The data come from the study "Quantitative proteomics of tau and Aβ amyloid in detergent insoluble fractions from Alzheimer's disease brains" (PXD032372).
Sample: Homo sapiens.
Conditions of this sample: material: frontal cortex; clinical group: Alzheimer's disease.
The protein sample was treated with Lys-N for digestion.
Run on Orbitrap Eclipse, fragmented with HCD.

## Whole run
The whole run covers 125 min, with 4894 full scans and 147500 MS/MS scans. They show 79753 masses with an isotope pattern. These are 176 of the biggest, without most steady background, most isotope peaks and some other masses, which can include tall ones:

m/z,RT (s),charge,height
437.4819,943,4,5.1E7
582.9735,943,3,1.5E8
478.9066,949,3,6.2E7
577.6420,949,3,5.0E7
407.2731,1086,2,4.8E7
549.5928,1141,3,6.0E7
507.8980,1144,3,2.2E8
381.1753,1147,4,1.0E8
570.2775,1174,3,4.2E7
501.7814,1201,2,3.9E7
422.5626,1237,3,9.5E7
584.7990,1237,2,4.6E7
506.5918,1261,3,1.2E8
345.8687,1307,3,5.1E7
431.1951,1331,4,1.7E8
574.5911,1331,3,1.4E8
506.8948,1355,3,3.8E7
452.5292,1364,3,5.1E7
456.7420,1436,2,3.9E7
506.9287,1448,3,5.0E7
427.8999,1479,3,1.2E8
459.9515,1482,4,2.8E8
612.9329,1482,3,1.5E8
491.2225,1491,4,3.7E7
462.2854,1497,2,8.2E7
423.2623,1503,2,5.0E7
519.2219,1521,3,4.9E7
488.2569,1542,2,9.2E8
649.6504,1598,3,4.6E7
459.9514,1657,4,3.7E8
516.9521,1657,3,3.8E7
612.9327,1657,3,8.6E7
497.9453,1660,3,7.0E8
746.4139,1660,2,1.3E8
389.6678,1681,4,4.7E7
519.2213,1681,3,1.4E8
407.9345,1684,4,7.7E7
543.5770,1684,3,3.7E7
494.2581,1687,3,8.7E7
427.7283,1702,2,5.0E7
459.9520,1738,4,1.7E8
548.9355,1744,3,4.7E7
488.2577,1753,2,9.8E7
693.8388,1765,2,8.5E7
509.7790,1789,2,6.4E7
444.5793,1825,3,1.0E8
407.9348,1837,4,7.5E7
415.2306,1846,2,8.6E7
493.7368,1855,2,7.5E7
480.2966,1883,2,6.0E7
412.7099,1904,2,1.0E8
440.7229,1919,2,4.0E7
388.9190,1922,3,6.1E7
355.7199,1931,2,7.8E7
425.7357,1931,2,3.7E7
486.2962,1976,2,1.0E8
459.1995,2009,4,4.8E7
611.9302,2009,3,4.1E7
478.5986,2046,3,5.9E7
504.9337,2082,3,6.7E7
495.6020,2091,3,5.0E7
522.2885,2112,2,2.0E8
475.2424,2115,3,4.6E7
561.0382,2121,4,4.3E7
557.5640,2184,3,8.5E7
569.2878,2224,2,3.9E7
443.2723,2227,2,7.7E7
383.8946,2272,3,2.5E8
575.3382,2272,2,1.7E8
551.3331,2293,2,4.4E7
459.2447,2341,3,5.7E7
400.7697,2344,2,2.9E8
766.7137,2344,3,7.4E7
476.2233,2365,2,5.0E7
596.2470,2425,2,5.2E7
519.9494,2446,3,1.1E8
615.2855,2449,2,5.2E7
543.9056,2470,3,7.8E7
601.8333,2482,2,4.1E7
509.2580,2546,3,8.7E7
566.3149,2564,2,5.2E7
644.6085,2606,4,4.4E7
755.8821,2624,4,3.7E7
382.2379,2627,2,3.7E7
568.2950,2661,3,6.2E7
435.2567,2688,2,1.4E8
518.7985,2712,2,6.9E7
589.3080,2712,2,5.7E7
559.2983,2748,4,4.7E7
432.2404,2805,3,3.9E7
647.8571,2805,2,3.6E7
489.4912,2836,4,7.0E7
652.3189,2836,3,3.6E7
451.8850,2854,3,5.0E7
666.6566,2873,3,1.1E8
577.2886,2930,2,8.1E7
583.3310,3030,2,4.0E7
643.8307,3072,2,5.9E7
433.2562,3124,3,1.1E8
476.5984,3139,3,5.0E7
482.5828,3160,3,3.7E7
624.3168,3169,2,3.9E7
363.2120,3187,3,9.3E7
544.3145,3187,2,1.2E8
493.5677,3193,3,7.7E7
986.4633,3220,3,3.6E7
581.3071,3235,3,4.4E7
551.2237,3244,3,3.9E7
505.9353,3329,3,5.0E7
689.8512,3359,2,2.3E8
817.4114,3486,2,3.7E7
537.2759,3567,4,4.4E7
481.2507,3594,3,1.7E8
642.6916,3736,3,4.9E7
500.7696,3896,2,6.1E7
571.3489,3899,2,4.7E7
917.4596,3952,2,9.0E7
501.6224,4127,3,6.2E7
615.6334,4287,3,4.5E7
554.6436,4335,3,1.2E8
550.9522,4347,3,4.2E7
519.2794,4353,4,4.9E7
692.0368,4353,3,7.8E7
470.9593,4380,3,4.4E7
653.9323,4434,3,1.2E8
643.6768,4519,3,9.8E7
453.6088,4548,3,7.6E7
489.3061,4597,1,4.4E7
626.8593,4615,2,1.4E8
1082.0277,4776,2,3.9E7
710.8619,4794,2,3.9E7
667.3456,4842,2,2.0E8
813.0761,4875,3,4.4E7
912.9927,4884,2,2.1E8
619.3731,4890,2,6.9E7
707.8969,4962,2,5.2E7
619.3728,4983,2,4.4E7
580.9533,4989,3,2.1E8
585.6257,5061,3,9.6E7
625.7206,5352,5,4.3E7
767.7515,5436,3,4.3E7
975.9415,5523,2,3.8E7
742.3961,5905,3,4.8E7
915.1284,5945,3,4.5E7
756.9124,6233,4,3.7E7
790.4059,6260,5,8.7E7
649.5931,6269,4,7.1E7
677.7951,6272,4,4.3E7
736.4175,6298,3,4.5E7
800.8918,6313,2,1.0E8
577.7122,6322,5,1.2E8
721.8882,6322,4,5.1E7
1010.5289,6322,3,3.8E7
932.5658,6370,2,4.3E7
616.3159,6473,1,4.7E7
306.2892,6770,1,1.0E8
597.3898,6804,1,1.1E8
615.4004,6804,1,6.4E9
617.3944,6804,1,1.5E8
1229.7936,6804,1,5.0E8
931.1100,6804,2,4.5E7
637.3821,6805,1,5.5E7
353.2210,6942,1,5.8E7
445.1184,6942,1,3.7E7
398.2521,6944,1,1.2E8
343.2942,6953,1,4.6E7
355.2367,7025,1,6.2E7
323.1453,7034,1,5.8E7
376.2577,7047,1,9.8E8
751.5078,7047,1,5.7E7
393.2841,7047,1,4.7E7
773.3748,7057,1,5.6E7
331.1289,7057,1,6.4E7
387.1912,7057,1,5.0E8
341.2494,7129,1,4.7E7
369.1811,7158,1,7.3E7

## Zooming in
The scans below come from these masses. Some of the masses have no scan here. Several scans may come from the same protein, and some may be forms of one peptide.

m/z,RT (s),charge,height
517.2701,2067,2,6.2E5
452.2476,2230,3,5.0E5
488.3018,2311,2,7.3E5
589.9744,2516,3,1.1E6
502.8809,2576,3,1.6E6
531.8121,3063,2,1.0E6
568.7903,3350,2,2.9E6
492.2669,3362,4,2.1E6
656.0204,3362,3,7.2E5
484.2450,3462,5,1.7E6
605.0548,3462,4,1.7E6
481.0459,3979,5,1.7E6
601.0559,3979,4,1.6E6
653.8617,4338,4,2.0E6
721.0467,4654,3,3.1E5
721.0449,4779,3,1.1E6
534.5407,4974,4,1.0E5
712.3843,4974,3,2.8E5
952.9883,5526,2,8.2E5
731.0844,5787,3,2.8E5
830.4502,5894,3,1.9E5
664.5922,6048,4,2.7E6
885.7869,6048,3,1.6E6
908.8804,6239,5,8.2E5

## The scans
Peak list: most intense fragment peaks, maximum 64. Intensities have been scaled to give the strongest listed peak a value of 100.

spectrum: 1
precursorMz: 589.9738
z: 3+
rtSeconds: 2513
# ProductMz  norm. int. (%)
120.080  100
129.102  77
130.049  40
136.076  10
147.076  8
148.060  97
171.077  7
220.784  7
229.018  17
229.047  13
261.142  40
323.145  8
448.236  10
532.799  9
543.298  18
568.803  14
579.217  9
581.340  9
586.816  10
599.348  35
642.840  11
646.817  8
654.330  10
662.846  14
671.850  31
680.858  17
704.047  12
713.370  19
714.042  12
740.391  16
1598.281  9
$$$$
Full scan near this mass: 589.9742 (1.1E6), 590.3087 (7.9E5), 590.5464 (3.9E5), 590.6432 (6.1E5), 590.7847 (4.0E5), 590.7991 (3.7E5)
Candidate peptides:
  KATAAGVKQTESTSFLE 90%
Explained peaks:
- 120.080: imm(F)
- 148.060: y1
- 130.049: y1-H2O
- 261.142: y2
- 599.348: b7
- 671.850: b14-H2O 2+
- 543.298: b11 2+
- 680.858: b14 2+
- 586.816: b12 2+
- 654.330: y12-H2O 2+
- 581.340: b7-H2O

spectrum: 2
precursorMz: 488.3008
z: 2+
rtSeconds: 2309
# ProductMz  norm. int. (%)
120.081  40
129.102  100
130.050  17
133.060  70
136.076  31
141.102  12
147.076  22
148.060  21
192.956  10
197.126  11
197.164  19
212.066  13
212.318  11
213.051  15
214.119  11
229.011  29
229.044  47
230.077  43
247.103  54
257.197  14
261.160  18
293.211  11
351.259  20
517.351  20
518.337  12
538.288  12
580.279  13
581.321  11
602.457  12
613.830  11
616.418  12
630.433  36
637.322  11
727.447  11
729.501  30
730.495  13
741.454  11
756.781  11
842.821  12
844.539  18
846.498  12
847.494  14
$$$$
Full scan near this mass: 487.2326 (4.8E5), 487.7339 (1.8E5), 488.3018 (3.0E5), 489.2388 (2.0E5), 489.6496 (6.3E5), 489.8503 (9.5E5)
Candidate peptides:
  KKLFLVNN 99%
Explained peaks:
- 133.060: y1
- 247.103: y2
- 230.077: y2-NH3
- 120.081: imm(F)
- 630.433: b5
- 729.501: b6
- 517.351: b4
- 257.197: b2
- 847.494: y7

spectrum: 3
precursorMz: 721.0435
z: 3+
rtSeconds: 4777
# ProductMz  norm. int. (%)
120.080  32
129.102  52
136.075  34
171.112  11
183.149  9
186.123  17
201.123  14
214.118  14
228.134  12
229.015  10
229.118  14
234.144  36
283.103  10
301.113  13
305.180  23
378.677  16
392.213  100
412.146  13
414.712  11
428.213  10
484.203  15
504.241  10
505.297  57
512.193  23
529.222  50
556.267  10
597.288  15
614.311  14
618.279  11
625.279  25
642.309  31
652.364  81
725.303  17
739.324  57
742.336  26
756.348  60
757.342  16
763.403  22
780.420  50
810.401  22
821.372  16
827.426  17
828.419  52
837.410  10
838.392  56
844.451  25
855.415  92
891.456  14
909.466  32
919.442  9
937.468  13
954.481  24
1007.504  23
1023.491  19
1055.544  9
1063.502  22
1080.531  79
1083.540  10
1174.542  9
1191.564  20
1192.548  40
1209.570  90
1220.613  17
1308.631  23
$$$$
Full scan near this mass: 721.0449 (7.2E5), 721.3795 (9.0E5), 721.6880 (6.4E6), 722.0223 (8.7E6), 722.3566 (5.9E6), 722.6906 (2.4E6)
Candidate peptides:
  KAFLASPEYVNLPINGN(deam)GKQ 55%
  KAFLASPEYVNLPINGNGKQ(deam) 15%
  KAFLASPEYVNLPIN(deam)GNGKQ 15%
  none of these 15%
Explained peaks (first sequence):
- 828.419: y8
- 136.075: imm(Y)
- 120.080: imm(F)
- 844.451: b8
- 1007.504: b9
- 1220.613: b11
- 827.426: b8-NH3
- 618.279: y6
- 414.712: y8 2+
- 504.241: y5
- 1055.544: y10

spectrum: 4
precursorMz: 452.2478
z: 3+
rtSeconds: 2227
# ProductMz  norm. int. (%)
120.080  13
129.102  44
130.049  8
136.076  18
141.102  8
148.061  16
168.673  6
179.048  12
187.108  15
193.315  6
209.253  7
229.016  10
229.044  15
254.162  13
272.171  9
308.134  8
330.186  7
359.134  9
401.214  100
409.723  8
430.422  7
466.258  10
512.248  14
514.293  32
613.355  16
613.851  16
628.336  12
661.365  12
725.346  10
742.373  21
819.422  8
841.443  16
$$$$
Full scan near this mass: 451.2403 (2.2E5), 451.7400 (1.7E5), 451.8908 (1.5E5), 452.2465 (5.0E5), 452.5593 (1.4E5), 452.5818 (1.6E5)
Candidate peptides:
  KIQEENVIPRE 99%
Explained peaks:
- 401.214: y3
- 514.293: y4
- 742.373: b6
- 841.443: b7
- 148.061: y1
- 613.355: y5
- 254.162: internal-PR
- 628.336: b5
- 725.346: b6-NH3
- 130.049: y1-H2O

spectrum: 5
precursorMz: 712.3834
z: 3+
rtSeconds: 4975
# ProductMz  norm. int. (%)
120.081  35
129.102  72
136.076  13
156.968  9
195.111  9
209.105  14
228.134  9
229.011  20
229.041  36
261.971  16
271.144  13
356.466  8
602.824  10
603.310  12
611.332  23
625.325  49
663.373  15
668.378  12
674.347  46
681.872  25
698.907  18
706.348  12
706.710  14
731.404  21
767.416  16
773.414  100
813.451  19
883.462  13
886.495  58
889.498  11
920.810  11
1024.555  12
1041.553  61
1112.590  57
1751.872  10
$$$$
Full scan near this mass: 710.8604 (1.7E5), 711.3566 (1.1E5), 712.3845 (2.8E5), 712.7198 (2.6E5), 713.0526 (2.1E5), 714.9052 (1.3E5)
Candidate peptides:
  RILTEAEIDAHLVALAERD 90%
Explained peaks:
- 773.414: y7
- 1041.553: b9
- 886.495: y8
- 1112.590: b10
- 625.325: b11 2+
- 674.347: y6
- 681.872: b12 2+
- 731.404: b13 2+
- 813.451: b7
- 209.105: internal-AH
- 706.710: p-NH3 3+
- 603.310: y5

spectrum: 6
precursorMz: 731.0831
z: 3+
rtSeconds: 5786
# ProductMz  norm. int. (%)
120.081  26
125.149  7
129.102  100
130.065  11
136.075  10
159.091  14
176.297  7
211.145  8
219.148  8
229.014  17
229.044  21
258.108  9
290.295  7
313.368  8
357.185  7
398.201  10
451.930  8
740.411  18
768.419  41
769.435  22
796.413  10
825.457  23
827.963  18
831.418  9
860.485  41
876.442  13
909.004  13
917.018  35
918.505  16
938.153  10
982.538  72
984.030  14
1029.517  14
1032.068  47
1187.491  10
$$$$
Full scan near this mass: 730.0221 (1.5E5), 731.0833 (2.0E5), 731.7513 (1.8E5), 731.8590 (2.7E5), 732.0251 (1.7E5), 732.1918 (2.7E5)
Candidate peptides:
  KVMLALPSVRQIDATFVRF 90%
Explained peaks:
- 982.538: y17 2+
- 1032.068: y18 2+
- 768.419: y13 2+
- 860.485: y15 2+
- 917.018: y16 2+
- 120.081: imm(F)
- 740.411: y6
- 211.145: b2-NH3

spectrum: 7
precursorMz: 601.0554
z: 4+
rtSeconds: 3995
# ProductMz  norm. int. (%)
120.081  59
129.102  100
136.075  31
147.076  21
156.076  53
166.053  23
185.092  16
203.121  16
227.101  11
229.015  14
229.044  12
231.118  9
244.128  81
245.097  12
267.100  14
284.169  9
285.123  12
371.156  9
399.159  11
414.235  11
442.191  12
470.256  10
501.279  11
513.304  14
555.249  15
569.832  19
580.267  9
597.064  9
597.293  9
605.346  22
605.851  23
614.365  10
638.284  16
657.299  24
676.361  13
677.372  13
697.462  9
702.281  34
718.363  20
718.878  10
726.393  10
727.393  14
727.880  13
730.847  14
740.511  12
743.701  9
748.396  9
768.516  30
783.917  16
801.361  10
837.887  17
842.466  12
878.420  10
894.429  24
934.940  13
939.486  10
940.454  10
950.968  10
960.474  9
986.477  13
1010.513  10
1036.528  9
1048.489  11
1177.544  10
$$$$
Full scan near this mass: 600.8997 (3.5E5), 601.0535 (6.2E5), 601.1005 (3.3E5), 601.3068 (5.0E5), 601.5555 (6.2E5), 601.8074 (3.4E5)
Candidate peptides:
  KAMVALIDVFHQYSGREGDKH 99%
Explained peaks:
- 120.081: imm(F)
- 156.076: y1
- 136.075: imm(Y)
- 657.299: y11 2+
- 894.429: y15 2+
- 837.887: y14 2+
- 730.847: y12 2+
- 677.372: b12 2+
- 986.477: y17 2+
- 842.466: b8
- 501.279: b5
- 1048.489: y9
- 614.365: b6
- 950.968: y16 2+
- 580.267: y10-NH3 2+
- 284.169: y2
Likely also present: KLGDVYVNDAFGTAHRAHSSM(ox)VGVNLPQ (5+), giving y1 147.076, y2 244.128, b4 414.235, b5 513.304, b6 676.361, y9 960.474

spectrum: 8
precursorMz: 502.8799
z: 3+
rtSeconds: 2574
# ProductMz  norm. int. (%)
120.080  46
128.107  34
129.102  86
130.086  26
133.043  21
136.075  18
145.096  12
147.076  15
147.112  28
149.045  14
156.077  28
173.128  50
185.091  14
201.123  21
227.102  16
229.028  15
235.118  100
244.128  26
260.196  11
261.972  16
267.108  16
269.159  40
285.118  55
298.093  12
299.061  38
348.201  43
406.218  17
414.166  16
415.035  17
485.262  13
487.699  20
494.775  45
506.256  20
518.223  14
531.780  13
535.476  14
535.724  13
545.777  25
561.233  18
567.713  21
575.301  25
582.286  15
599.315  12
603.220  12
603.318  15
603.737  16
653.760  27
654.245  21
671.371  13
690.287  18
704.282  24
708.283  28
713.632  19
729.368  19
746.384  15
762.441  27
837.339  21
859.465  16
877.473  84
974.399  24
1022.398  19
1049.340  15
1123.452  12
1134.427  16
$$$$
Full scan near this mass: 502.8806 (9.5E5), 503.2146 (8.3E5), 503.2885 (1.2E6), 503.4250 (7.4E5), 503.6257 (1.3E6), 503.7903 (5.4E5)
Candidate peptides:
  VTTAC(cam)HEFFEHE 99%
Explained peaks:
- 285.118: y2
- 173.128: a2
- 120.080: imm(F)
- 653.760: y10 2+
- 704.282: y11 2+
- 974.399: y7
- 567.713: y8 2+
- 837.339: y6
- 133.043: imm(C(cam))
- 201.123: b2
- 487.699: y7 2+
- 561.233: y4
- 690.287: y5-H2O
- 414.166: y3
- 267.108: y2-H2O
- 1134.427: y8

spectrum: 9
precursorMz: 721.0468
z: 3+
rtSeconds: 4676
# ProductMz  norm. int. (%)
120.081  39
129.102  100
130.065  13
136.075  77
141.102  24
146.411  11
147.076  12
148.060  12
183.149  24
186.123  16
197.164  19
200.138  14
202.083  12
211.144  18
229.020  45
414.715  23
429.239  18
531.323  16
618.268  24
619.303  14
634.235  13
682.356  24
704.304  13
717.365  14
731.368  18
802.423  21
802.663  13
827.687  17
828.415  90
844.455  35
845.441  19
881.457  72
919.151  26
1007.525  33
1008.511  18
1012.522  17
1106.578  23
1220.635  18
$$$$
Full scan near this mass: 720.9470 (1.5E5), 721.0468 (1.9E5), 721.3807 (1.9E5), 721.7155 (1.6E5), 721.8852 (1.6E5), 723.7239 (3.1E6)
Candidate peptides:
  KAFLASPEYVNLPINGN(deam)GKQ 45%
  KAFLASPEYVNLPIN(deam)GNGKQ 45%
Explained peaks (first sequence):
- 828.415: y8
- 136.075: imm(Y)
- 120.081: imm(F)
- 844.455: b8
- 1007.525: b9
- 183.149: internal-LP-CO
- 414.715: y8 2+
- 1106.578: b10
- 1008.511: y19-NH3 2+
- 211.144: internal-LP
- 731.368: y7
- 1220.635: b11
- 186.123: internal-GK
- 531.323: b5
- 200.138: b2
- 147.076: y1

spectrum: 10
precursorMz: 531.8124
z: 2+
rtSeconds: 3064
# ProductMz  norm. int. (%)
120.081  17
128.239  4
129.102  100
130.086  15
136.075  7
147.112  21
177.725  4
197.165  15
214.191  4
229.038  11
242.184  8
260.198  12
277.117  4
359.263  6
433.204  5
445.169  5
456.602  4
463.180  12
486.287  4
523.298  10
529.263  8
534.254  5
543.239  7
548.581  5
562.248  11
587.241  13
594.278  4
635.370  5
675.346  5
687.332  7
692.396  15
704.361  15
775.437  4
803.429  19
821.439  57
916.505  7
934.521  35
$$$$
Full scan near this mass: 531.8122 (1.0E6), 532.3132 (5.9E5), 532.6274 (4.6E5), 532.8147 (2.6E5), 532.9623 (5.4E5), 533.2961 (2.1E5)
Candidate peptides:
  KIEGFEVLK 99%
Explained peaks:
- 129.102: y1-H2O
- 821.439: y7
- 934.521: y8
- 147.112: y1
- 803.429: b7
- 120.081: imm(F)
- 130.086: y1-NH3
- 692.396: y6
- 704.361: b6
- 260.198: y2
- 463.180: internal-EGFE
- 523.298: p-NH3 2+
- 242.184: b2
- 687.332: b6-NH3
- 916.505: b8
- 359.263: y3
- 433.204: internal-GFEV
- 635.370: y5
- 775.437: a7
- 277.117: internal-FE
- 214.191: a2

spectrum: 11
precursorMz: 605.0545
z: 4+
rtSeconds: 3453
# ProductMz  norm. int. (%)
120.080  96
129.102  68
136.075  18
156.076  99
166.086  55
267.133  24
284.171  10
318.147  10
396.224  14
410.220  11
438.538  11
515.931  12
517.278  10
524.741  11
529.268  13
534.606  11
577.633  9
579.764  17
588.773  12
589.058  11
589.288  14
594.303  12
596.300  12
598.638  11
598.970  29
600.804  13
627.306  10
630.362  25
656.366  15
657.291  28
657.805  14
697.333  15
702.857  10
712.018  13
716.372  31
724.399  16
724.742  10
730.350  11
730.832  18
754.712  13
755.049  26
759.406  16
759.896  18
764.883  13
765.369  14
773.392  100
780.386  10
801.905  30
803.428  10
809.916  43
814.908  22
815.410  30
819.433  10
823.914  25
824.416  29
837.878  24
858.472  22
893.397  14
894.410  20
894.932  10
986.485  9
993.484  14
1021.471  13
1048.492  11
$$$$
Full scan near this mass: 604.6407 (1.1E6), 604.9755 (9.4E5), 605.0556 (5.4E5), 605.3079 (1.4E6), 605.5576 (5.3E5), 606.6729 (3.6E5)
Against scan 7, this peptide measures about 16.00 Da heavier. Recurring here: that scan's y1, y2, y9, y11 2+, y12 2+, y14 2+, y15 2+ and y17 2+. Shifted by that mass: scan 7's b5 to 517.278, b6 to 630.362, b8 to 858.472.
Candidate peptides:
  KAM(ox)VALIDVFHQYSGREGDKH 99%
Explained peaks:
- 156.076: y1
- 120.080: imm(F)
- 801.905: b14-NH3 2+
- 657.291: y11 2+
- 755.049: b20 3+ 13C
- 630.362: b6
- 837.878: y14 2+
- 858.472: b8
- 894.410: y15 2+
- 136.075: imm(Y)
- 730.832: y12 2+
- 579.764: y10-H2O 2+
- 600.804: p-NH3 4+
- 754.712: b20 3+
- 712.018: b19 3+
- 588.773: y10 2+
- 438.538: y11 3+
- 589.058: p-CH4SO 4+
- 524.741: y9 2+
- 1048.492: y9
- 318.147: internal-AM(ox)V
- 284.171: y2
- 517.278: b5
- 986.485: y17 2+

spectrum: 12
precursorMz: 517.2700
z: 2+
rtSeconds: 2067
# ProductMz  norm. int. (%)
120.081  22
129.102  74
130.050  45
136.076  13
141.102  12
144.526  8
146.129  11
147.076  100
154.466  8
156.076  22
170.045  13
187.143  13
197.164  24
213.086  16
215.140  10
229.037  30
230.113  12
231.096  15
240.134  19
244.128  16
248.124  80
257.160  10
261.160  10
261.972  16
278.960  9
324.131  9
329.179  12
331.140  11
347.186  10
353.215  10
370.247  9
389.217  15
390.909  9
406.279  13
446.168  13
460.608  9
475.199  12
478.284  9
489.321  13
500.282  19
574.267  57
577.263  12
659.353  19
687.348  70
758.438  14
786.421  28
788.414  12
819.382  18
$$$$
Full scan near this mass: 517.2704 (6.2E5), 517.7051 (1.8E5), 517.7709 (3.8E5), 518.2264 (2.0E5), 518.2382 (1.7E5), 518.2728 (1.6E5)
Candidate peptides:
  KDC(cam)AVIVTQ 99%
Explained peaks:
- 147.076: y1
- 248.124: y2
- 687.348: b6
- 574.267: b5
- 130.050: y1-NH3
- 786.421: b7
- 659.353: a6
- 244.128: b2
- 231.096: y2-NH3
- 446.168: internal-DC(cam)AV
- 230.113: y2-H2O
- 329.179: y3-H2O
- 475.199: b4
- 347.186: y3

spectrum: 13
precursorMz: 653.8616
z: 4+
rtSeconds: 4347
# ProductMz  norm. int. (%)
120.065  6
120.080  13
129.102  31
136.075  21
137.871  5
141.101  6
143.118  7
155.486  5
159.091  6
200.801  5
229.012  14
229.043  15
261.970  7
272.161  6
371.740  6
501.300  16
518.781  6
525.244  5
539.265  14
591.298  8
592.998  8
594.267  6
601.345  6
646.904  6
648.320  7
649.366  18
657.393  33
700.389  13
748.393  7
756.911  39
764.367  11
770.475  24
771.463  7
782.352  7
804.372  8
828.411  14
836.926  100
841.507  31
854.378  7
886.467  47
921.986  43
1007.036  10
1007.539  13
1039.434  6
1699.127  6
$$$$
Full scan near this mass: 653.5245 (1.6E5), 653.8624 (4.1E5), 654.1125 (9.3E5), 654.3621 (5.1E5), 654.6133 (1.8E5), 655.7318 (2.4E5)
Candidate peptides:
  KTTGLVGLAVC(cam)NTPHERLRILYT 90%
Explained peaks:
- 836.926: y13 2+
- 886.467: y14 2+
- 921.986: y15 2+
- 756.911: y12 2+
- 657.393: b7
- 841.507: b9
- 770.475: b8
- 136.075: imm(Y)
- 649.366: y10 2+
- 501.300: b5
- 828.411: y13-NH3 2+
- 1007.539: y17 2+ 13C
- 1007.036: y17 2+
- 748.393: y12-NH3 2+
- 272.161: internal-TGL
- 120.065: y1

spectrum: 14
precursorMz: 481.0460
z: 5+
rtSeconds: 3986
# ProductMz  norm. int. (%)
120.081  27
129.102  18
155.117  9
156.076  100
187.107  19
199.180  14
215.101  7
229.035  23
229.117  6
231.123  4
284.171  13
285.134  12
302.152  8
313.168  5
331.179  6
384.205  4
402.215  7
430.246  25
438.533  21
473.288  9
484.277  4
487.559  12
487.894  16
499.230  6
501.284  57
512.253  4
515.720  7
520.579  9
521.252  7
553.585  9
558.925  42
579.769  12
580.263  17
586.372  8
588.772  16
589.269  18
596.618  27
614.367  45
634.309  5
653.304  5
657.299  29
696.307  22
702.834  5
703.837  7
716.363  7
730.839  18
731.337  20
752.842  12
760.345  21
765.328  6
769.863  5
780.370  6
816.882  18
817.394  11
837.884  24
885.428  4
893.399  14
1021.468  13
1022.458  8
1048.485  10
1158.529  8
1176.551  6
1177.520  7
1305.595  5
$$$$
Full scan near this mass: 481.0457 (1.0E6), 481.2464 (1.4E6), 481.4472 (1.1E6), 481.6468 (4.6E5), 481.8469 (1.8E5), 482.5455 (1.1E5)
The same neutral mass as scan 7, in a different charge state and at about the same time. Recurring here: that scan's b5, b6, y1, y2, y9, y11 2+, y12 2+ and y14 2+.
Candidate peptides:
  KAMVALIDVFHQYSGREGDKH 99%
Explained peaks:
- 156.076: y1
- 501.284: b5
- 614.367: b6
- 558.925: y14 3+
- 657.299: y11 2+
- 596.618: y15 3+
- 120.081: imm(F)
- 430.246: b4
- 837.884: y14 2+
- 438.533: y11 3+
- 731.337: y12 2+ 13C
- 187.107: internal-DV-CO
- 589.269: y10 2+ 13C
- 730.839: y12 2+
- 580.263: y10-NH3 2+
- 588.772: y10 2+
- 487.894: y12 3+ 13C
- 284.171: y2
- 487.559: y12 3+
- 285.134: internal-FH
- 579.769: y10-H2O 2+
- 1048.485: y9
- 520.579: y13 3+
- 473.288: a5
- 302.152: internal-AMV
- 1158.529: y10-H2O
- 586.372: a6
- 215.101: internal-DV
- 499.230: internal-DVFH
- 229.117: internal-ID
- 1176.551: y10
- 331.179: b3
- 780.370: y13 2+
- 313.168: b3-H2O
- 634.309: y16 3+

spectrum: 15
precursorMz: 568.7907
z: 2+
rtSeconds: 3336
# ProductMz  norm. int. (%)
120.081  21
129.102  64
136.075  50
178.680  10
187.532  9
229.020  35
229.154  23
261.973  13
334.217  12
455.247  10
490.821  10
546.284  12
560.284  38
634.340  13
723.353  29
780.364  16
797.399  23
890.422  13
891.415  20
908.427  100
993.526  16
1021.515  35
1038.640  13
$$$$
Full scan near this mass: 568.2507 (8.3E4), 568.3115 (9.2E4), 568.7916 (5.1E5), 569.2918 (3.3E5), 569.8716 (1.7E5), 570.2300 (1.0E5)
Candidate peptides:
  KASC(cam)LYGQLP 99%
Explained peaks:
- 908.427: b8
- 136.075: imm(Y)
- 560.284: b5
- 1021.515: b9
- 723.353: b6
- 229.154: y2
- 780.364: b7
- 890.422: b8-H2O

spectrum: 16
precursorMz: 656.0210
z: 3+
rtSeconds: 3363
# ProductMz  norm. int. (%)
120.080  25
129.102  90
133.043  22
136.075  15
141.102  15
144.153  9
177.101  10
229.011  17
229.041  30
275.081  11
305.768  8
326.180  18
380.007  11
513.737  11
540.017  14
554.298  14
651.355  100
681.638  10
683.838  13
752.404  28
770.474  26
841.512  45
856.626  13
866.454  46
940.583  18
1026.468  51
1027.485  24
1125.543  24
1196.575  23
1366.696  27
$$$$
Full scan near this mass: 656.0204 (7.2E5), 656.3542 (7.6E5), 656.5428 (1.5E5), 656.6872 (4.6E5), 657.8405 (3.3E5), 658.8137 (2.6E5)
Compared with scan 13, the neutral mass is about 646.38 Da lighter. Shared peaks include that scan's b8 and b9. Moved by the same mass, divided by the ion's charge: scan 13's y10 2+ to 326.180 (y5 2+ here), y13 2+ to 513.737 (y8 2+ here), y17 2+ to 683.838 (y12 2+ here).
Candidate peptides:
  KTTGLVGLAVC(cam)NTPHERL 90%
Explained peaks:
- 651.355: y5
- 1026.468: y8
- 866.454: y7
- 841.512: b9
- 752.404: y6
- 1366.696: y12
- 770.474: b8
- 1125.543: y9
- 1196.575: y10
- 133.043: imm(C(cam))
- 326.180: y5 2+
- 940.583: b10
- 554.298: y4
- 683.838: y12 2+
- 513.737: y8 2+
- 275.081: internal-C(cam)N

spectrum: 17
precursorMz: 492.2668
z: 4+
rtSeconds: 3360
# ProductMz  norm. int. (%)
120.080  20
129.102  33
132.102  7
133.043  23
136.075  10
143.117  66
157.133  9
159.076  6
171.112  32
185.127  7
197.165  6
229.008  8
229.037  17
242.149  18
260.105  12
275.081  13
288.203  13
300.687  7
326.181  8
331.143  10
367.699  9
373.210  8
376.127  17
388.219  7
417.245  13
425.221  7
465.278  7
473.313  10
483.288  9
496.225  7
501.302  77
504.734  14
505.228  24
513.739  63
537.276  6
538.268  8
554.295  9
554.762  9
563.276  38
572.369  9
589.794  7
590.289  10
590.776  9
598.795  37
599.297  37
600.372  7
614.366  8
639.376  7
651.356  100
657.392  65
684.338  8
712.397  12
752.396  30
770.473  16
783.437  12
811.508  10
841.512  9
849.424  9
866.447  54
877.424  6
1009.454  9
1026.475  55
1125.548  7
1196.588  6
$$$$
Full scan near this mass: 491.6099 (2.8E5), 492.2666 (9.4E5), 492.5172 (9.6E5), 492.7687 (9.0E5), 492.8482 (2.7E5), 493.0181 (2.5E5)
The same neutral mass as scan 16, at another charge and at about the same time. Shared peaks include scan 16's y5, y5 2+, y6, y7, y8, y8 2+, y9 and y10.
Candidate peptides:
  KTTGLVGLAVC(cam)NTPHERL 99%
Explained peaks:
- 651.356: y5
- 501.302: b5
- 143.117: internal-GL-CO
- 657.392: b7
- 513.739: y8 2+
- 1026.475: y8
- 866.447: y7
- 563.276: y9 2+
- 599.297: y10 2+ 13C
- 598.795: y10 2+
- 171.112: internal-GL
- 752.396: y6
- 505.228: y8-NH3 2+
- 133.043: imm(C(cam))
- 242.149: b5-H2O 2+
- 376.127: internal-C(cam)NT
- 770.473: b8
- 504.734: y8-H2O 2+
- 417.245: y3
- 275.081: internal-C(cam)N
- 288.203: y2
- 260.105: internal-VC(cam)
- 331.143: internal-AVC(cam)
- 367.699: y6-H2O 2+
- 841.512: b9
- 554.762: y9-NH3 2+
- 849.424: y7-NH3
- 483.288: b5-H2O
- 1009.454: y8-NH3
- 157.133: internal-LA-CO
- 373.210: internal-TTGL
- 326.181: y5 2+
- 185.127: internal-LA
- 300.687: b6 2+
- 589.794: y10-H2O 2+
- 639.376: b7-H2O
- 600.372: b6
- 388.219: b4
- 132.102: y1
- 1125.548: y9
- 1196.588: y10
- 537.276: y4-NH3
- 159.076: internal-TG

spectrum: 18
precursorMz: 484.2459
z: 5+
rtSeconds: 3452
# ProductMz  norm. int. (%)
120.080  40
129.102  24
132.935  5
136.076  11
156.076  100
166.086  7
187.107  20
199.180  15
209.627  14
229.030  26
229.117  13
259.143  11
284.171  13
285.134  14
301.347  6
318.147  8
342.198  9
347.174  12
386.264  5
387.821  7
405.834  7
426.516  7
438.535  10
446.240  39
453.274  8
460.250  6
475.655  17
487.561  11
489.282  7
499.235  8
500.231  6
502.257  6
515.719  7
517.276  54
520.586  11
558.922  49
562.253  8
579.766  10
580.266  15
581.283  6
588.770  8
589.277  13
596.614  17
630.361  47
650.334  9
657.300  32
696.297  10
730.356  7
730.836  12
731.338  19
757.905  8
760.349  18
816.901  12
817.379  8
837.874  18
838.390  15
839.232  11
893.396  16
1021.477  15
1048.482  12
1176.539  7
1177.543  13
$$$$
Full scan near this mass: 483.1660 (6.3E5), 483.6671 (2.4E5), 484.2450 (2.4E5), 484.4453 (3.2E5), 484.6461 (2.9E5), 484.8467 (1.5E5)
Same neutral mass as scan 11, in a different charge state and at about the same time. Recurring here: that scan's y1, y2, y9, y10 2+, y11 2+, y11 3+, y12 2+ and y14 2+.
Candidate peptides:
  KAM(ox)VALIDVFHQYSGREGDKH 99%
Explained peaks:
- 156.076: y1
- 517.276: b5
- 558.922: y14 3+
- 630.361: b6
- 120.080: imm(F)
- 446.240: b4
- 657.300: y11 2+
- 731.338: y12 2+ 13C
- 837.874: y14 2+
- 596.614: y15 3+
- 580.266: y10-NH3 2+
- 285.134: internal-FH
- 284.171: y2
- 229.117: internal-ID
- 730.836: y12 2+
- 347.174: b3
- 1048.482: y9
- 487.561: y12 3+
- 520.586: y13 3+
- 136.076: imm(Y)
- 259.143: b5 2+
- 579.766: y10-H2O 2+
- 438.535: y11 3+
- 342.198: internal-LID
- 588.770: y10 2+
- 318.147: internal-AM(ox)V
- 489.282: a5
- 1176.539: y10

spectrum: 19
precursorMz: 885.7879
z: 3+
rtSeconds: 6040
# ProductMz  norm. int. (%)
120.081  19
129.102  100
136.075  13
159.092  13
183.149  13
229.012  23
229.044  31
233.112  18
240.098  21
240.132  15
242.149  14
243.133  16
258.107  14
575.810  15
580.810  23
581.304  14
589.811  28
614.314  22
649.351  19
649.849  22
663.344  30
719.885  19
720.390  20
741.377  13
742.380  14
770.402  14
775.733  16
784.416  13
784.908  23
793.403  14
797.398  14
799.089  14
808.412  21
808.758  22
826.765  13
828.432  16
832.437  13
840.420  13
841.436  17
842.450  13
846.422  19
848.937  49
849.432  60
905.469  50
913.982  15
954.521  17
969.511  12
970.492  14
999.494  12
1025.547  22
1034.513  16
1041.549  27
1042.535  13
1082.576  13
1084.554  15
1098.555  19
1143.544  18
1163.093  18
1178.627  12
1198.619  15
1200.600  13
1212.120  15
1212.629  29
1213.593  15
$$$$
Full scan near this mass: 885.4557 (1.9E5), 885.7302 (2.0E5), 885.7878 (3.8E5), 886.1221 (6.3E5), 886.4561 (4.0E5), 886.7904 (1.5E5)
Candidate peptides:
  KELINNELSHFLEEIKEQEVVD 99%
Explained peaks:
- 849.432: b14 2+ 13C
- 905.469: b15 2+
- 848.937: b14 2+
- 663.344: b11 2+
- 1212.629: b20 2+ 13C
- 589.811: b10 2+
- 1041.549: b9
- 580.810: b10-H2O 2+
- 720.390: b12 2+ 13C
- 719.885: b12 2+
- 846.422: y7
- 120.081: imm(F)
- 233.112: y2
- 841.436: b7
- 954.521: b8
- 1212.120: b20 2+
- 240.132: b2-H2O
- 581.304: b10-NH3 2+
- 784.416: b13 2+
- 840.420: b14-NH3 2+
- 969.511: b16 2+
- 1178.627: b10

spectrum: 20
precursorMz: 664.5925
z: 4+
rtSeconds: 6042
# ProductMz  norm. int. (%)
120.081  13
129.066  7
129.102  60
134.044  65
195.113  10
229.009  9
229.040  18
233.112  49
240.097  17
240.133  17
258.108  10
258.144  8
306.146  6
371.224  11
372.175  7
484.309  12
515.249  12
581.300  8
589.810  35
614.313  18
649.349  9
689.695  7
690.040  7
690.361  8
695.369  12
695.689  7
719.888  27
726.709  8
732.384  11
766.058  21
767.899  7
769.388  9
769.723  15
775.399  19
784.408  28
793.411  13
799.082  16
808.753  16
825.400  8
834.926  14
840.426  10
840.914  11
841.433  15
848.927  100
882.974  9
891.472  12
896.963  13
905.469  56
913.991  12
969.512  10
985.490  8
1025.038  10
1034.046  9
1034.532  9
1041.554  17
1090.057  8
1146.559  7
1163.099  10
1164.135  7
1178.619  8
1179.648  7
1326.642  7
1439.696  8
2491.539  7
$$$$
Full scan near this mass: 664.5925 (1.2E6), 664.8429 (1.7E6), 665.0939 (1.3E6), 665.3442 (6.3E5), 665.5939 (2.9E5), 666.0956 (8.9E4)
Same neutral mass as scan 19, at another charge and at about the same time. Recurring here: that scan's b10, b10 2+, b12 2+, b13 2+, b14 2+, b15 2+, b16 2+ and y2.
Candidate peptides:
  KELINNELSHFLEEIKEQEVVD 99%
Explained peaks:
- 848.927: b14 2+
- 134.044: y1
- 905.469: b15 2+
- 233.112: y2
- 589.810: b10 2+
- 784.408: b13 2+
- 719.888: b12 2+
- 775.399: b19 3+
- 240.097: internal-EQ-H2O
- 1041.554: b9
- 240.133: b2-H2O
- 841.433: b7
- 120.081: imm(F)
- 896.963: b15-NH3 2+
- 695.369: b6-NH3
- 484.309: b4
- 371.224: b3
- 732.384: b18 3+
- 1025.038: b17-H2O 2+
- 258.108: internal-EQ
- 969.512: b16 2+
- 1034.046: b17 2+
- 1178.619: b10
- 581.300: b10-NH3 2+
- 258.144: b2
- 372.175: internal-LEE
- 689.695: b17 3+

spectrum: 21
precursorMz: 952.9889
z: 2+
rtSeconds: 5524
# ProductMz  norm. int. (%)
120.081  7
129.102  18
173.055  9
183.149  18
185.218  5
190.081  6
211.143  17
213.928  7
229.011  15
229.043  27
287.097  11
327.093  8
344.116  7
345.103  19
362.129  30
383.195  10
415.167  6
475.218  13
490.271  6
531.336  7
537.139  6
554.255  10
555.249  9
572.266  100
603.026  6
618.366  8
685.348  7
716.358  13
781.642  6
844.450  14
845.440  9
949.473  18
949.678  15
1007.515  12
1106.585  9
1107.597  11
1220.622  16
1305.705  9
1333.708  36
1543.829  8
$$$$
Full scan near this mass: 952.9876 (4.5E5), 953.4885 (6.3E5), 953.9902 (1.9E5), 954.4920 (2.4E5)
Candidate peptides:
  KAFLASPEYVNLPIN(deam)GNG 80%
  KAFLASPEYVNLPINGN(deam)G 15%
Explained peaks (first sequence):
- 572.266: y6
- 1333.708: b12
- 362.129: y4
- 345.103: y4-NH3
- 183.149: internal-LP-CO
- 211.143: internal-LP
- 1220.622: b11
- 844.450: b8
- 475.218: y5
- 716.358: internal-PEYVNL
- 1007.515: b9
- 287.097: internal-N(deam)GN
- 1107.597: b10 13C
- 1305.705: a12
- 173.055: y2-NH3
- 1106.585: b10
- 1543.829: b14
- 618.366: b6
- 120.081: imm(F)
- 685.348: y7
- 344.116: y4-H2O
- 190.081: y2

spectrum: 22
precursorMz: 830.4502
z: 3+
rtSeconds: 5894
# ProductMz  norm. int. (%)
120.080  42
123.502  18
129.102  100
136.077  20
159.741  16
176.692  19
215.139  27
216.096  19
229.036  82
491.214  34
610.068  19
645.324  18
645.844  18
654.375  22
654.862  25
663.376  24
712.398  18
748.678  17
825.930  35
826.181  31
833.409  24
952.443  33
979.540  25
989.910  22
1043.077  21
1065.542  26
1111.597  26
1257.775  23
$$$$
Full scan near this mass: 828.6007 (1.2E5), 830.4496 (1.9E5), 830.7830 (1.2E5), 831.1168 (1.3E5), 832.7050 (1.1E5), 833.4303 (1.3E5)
Candidate peptides:
  KLQNLDALTNLTVLSM(ox)QSNRLT 60%
  none of these 40%
Explained peaks:
- 952.443: y8
- 215.139: y2-H2O
- 1111.597: b10
- 1065.542: y9
- 654.862: b12-NH3 2+
- 979.540: b9-H2O
- 663.376: b12 2+
- 654.375: b12-H2O 2+
- 712.398: b6

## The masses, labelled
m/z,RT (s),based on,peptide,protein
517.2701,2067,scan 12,KDC(cam)AVIVTQ,PSMA6
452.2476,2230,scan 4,KIQEENVIPRE,LRPPRC
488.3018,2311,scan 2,KKLFLVNN,PPP1R7
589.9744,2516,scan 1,KATAAGVKQTESTSFLE,PSMA6
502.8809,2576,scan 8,VTTAC(cam)HEFFEHE,S100B
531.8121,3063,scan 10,KIEGFEVLK,PPP1R7
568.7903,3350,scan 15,KASC(cam)LYGQLP,GSTP1
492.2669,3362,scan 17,KTTGLVGLAVC(cam)NTPHERL,NDUFA5
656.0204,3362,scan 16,KTTGLVGLAVC(cam)NTPHERL,NDUFA5
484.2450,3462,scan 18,KAM(ox)VALIDVFHQYSGREGDKH,S100B
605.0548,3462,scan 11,KAM(ox)VALIDVFHQYSGREGDKH,S100B
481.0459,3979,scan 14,KAMVALIDVFHQYSGREGDKH,S100B
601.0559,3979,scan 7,KAMVALIDVFHQYSGREGDKH,S100B
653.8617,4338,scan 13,KTTGLVGLAVC(cam)NTPHERLRILYT,NDUFA5
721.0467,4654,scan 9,KAFLASPEYVNLPINGN(deam)GKQ (site uncertain),GSTP1
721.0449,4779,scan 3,KAFLASPEYVNLPINGN(deam)GKQ (site uncertain),GSTP1
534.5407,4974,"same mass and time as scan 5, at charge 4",RILTEAEIDAHLVALAERD,PSMA6
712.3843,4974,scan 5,RILTEAEIDAHLVALAERD,PSMA6
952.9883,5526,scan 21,KAFLASPEYVNLPIN(deam)GNG (site uncertain),GSTP1
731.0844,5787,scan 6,KVMLALPSVRQIDATFVRF,PPP1R7
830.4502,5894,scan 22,KLQNLDALTNLTVLSM(ox)QSNRLT (uncertain),"PPP1R7, if the peptide is right"
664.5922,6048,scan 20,KELINNELSHFLEEIKEQEVVD,S100B
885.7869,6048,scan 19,KELINNELSHFLEEIKEQEVVD,S100B
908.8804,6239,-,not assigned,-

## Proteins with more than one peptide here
- Scans 1, 5 and 12: 3 peptides of Proteasome subunit alpha type-6 (PSMA6, P60900). These scans cover residues 45-53, 164-180 and 228-246 of its 246 residues.
- Scans 2, 6 and 10: 3 peptides of Protein phosphatase 1 regulatory subunit 7 (PPP1R7, Q15435). These scans cover residues 90-98, 167-174 and 342-360 of its 360 residues. Scan 22 may belong here too.
- Scans 3, 9, 15 and 21: 3 peptides of Glutathione S-transferase P (GSTP1, P09211). These scans cover residues 45-54 and 191-210 of its 210 residues.
- Scans 7, 8, 11, 14, 18, 19 and 20: 3 peptides of Protein S100-B (S100B, P04271). These scans cover residues 6-26, 34-55 and 81-92 of its 92 residues.
- Scans 13, 16 and 17: 2 peptides of NADH dehydrogenase [ubiquinone] 1 alpha subcomplex subunit 5 (NDUFA5, Q16718). These scans cover residues 7-29 of its 116 residues.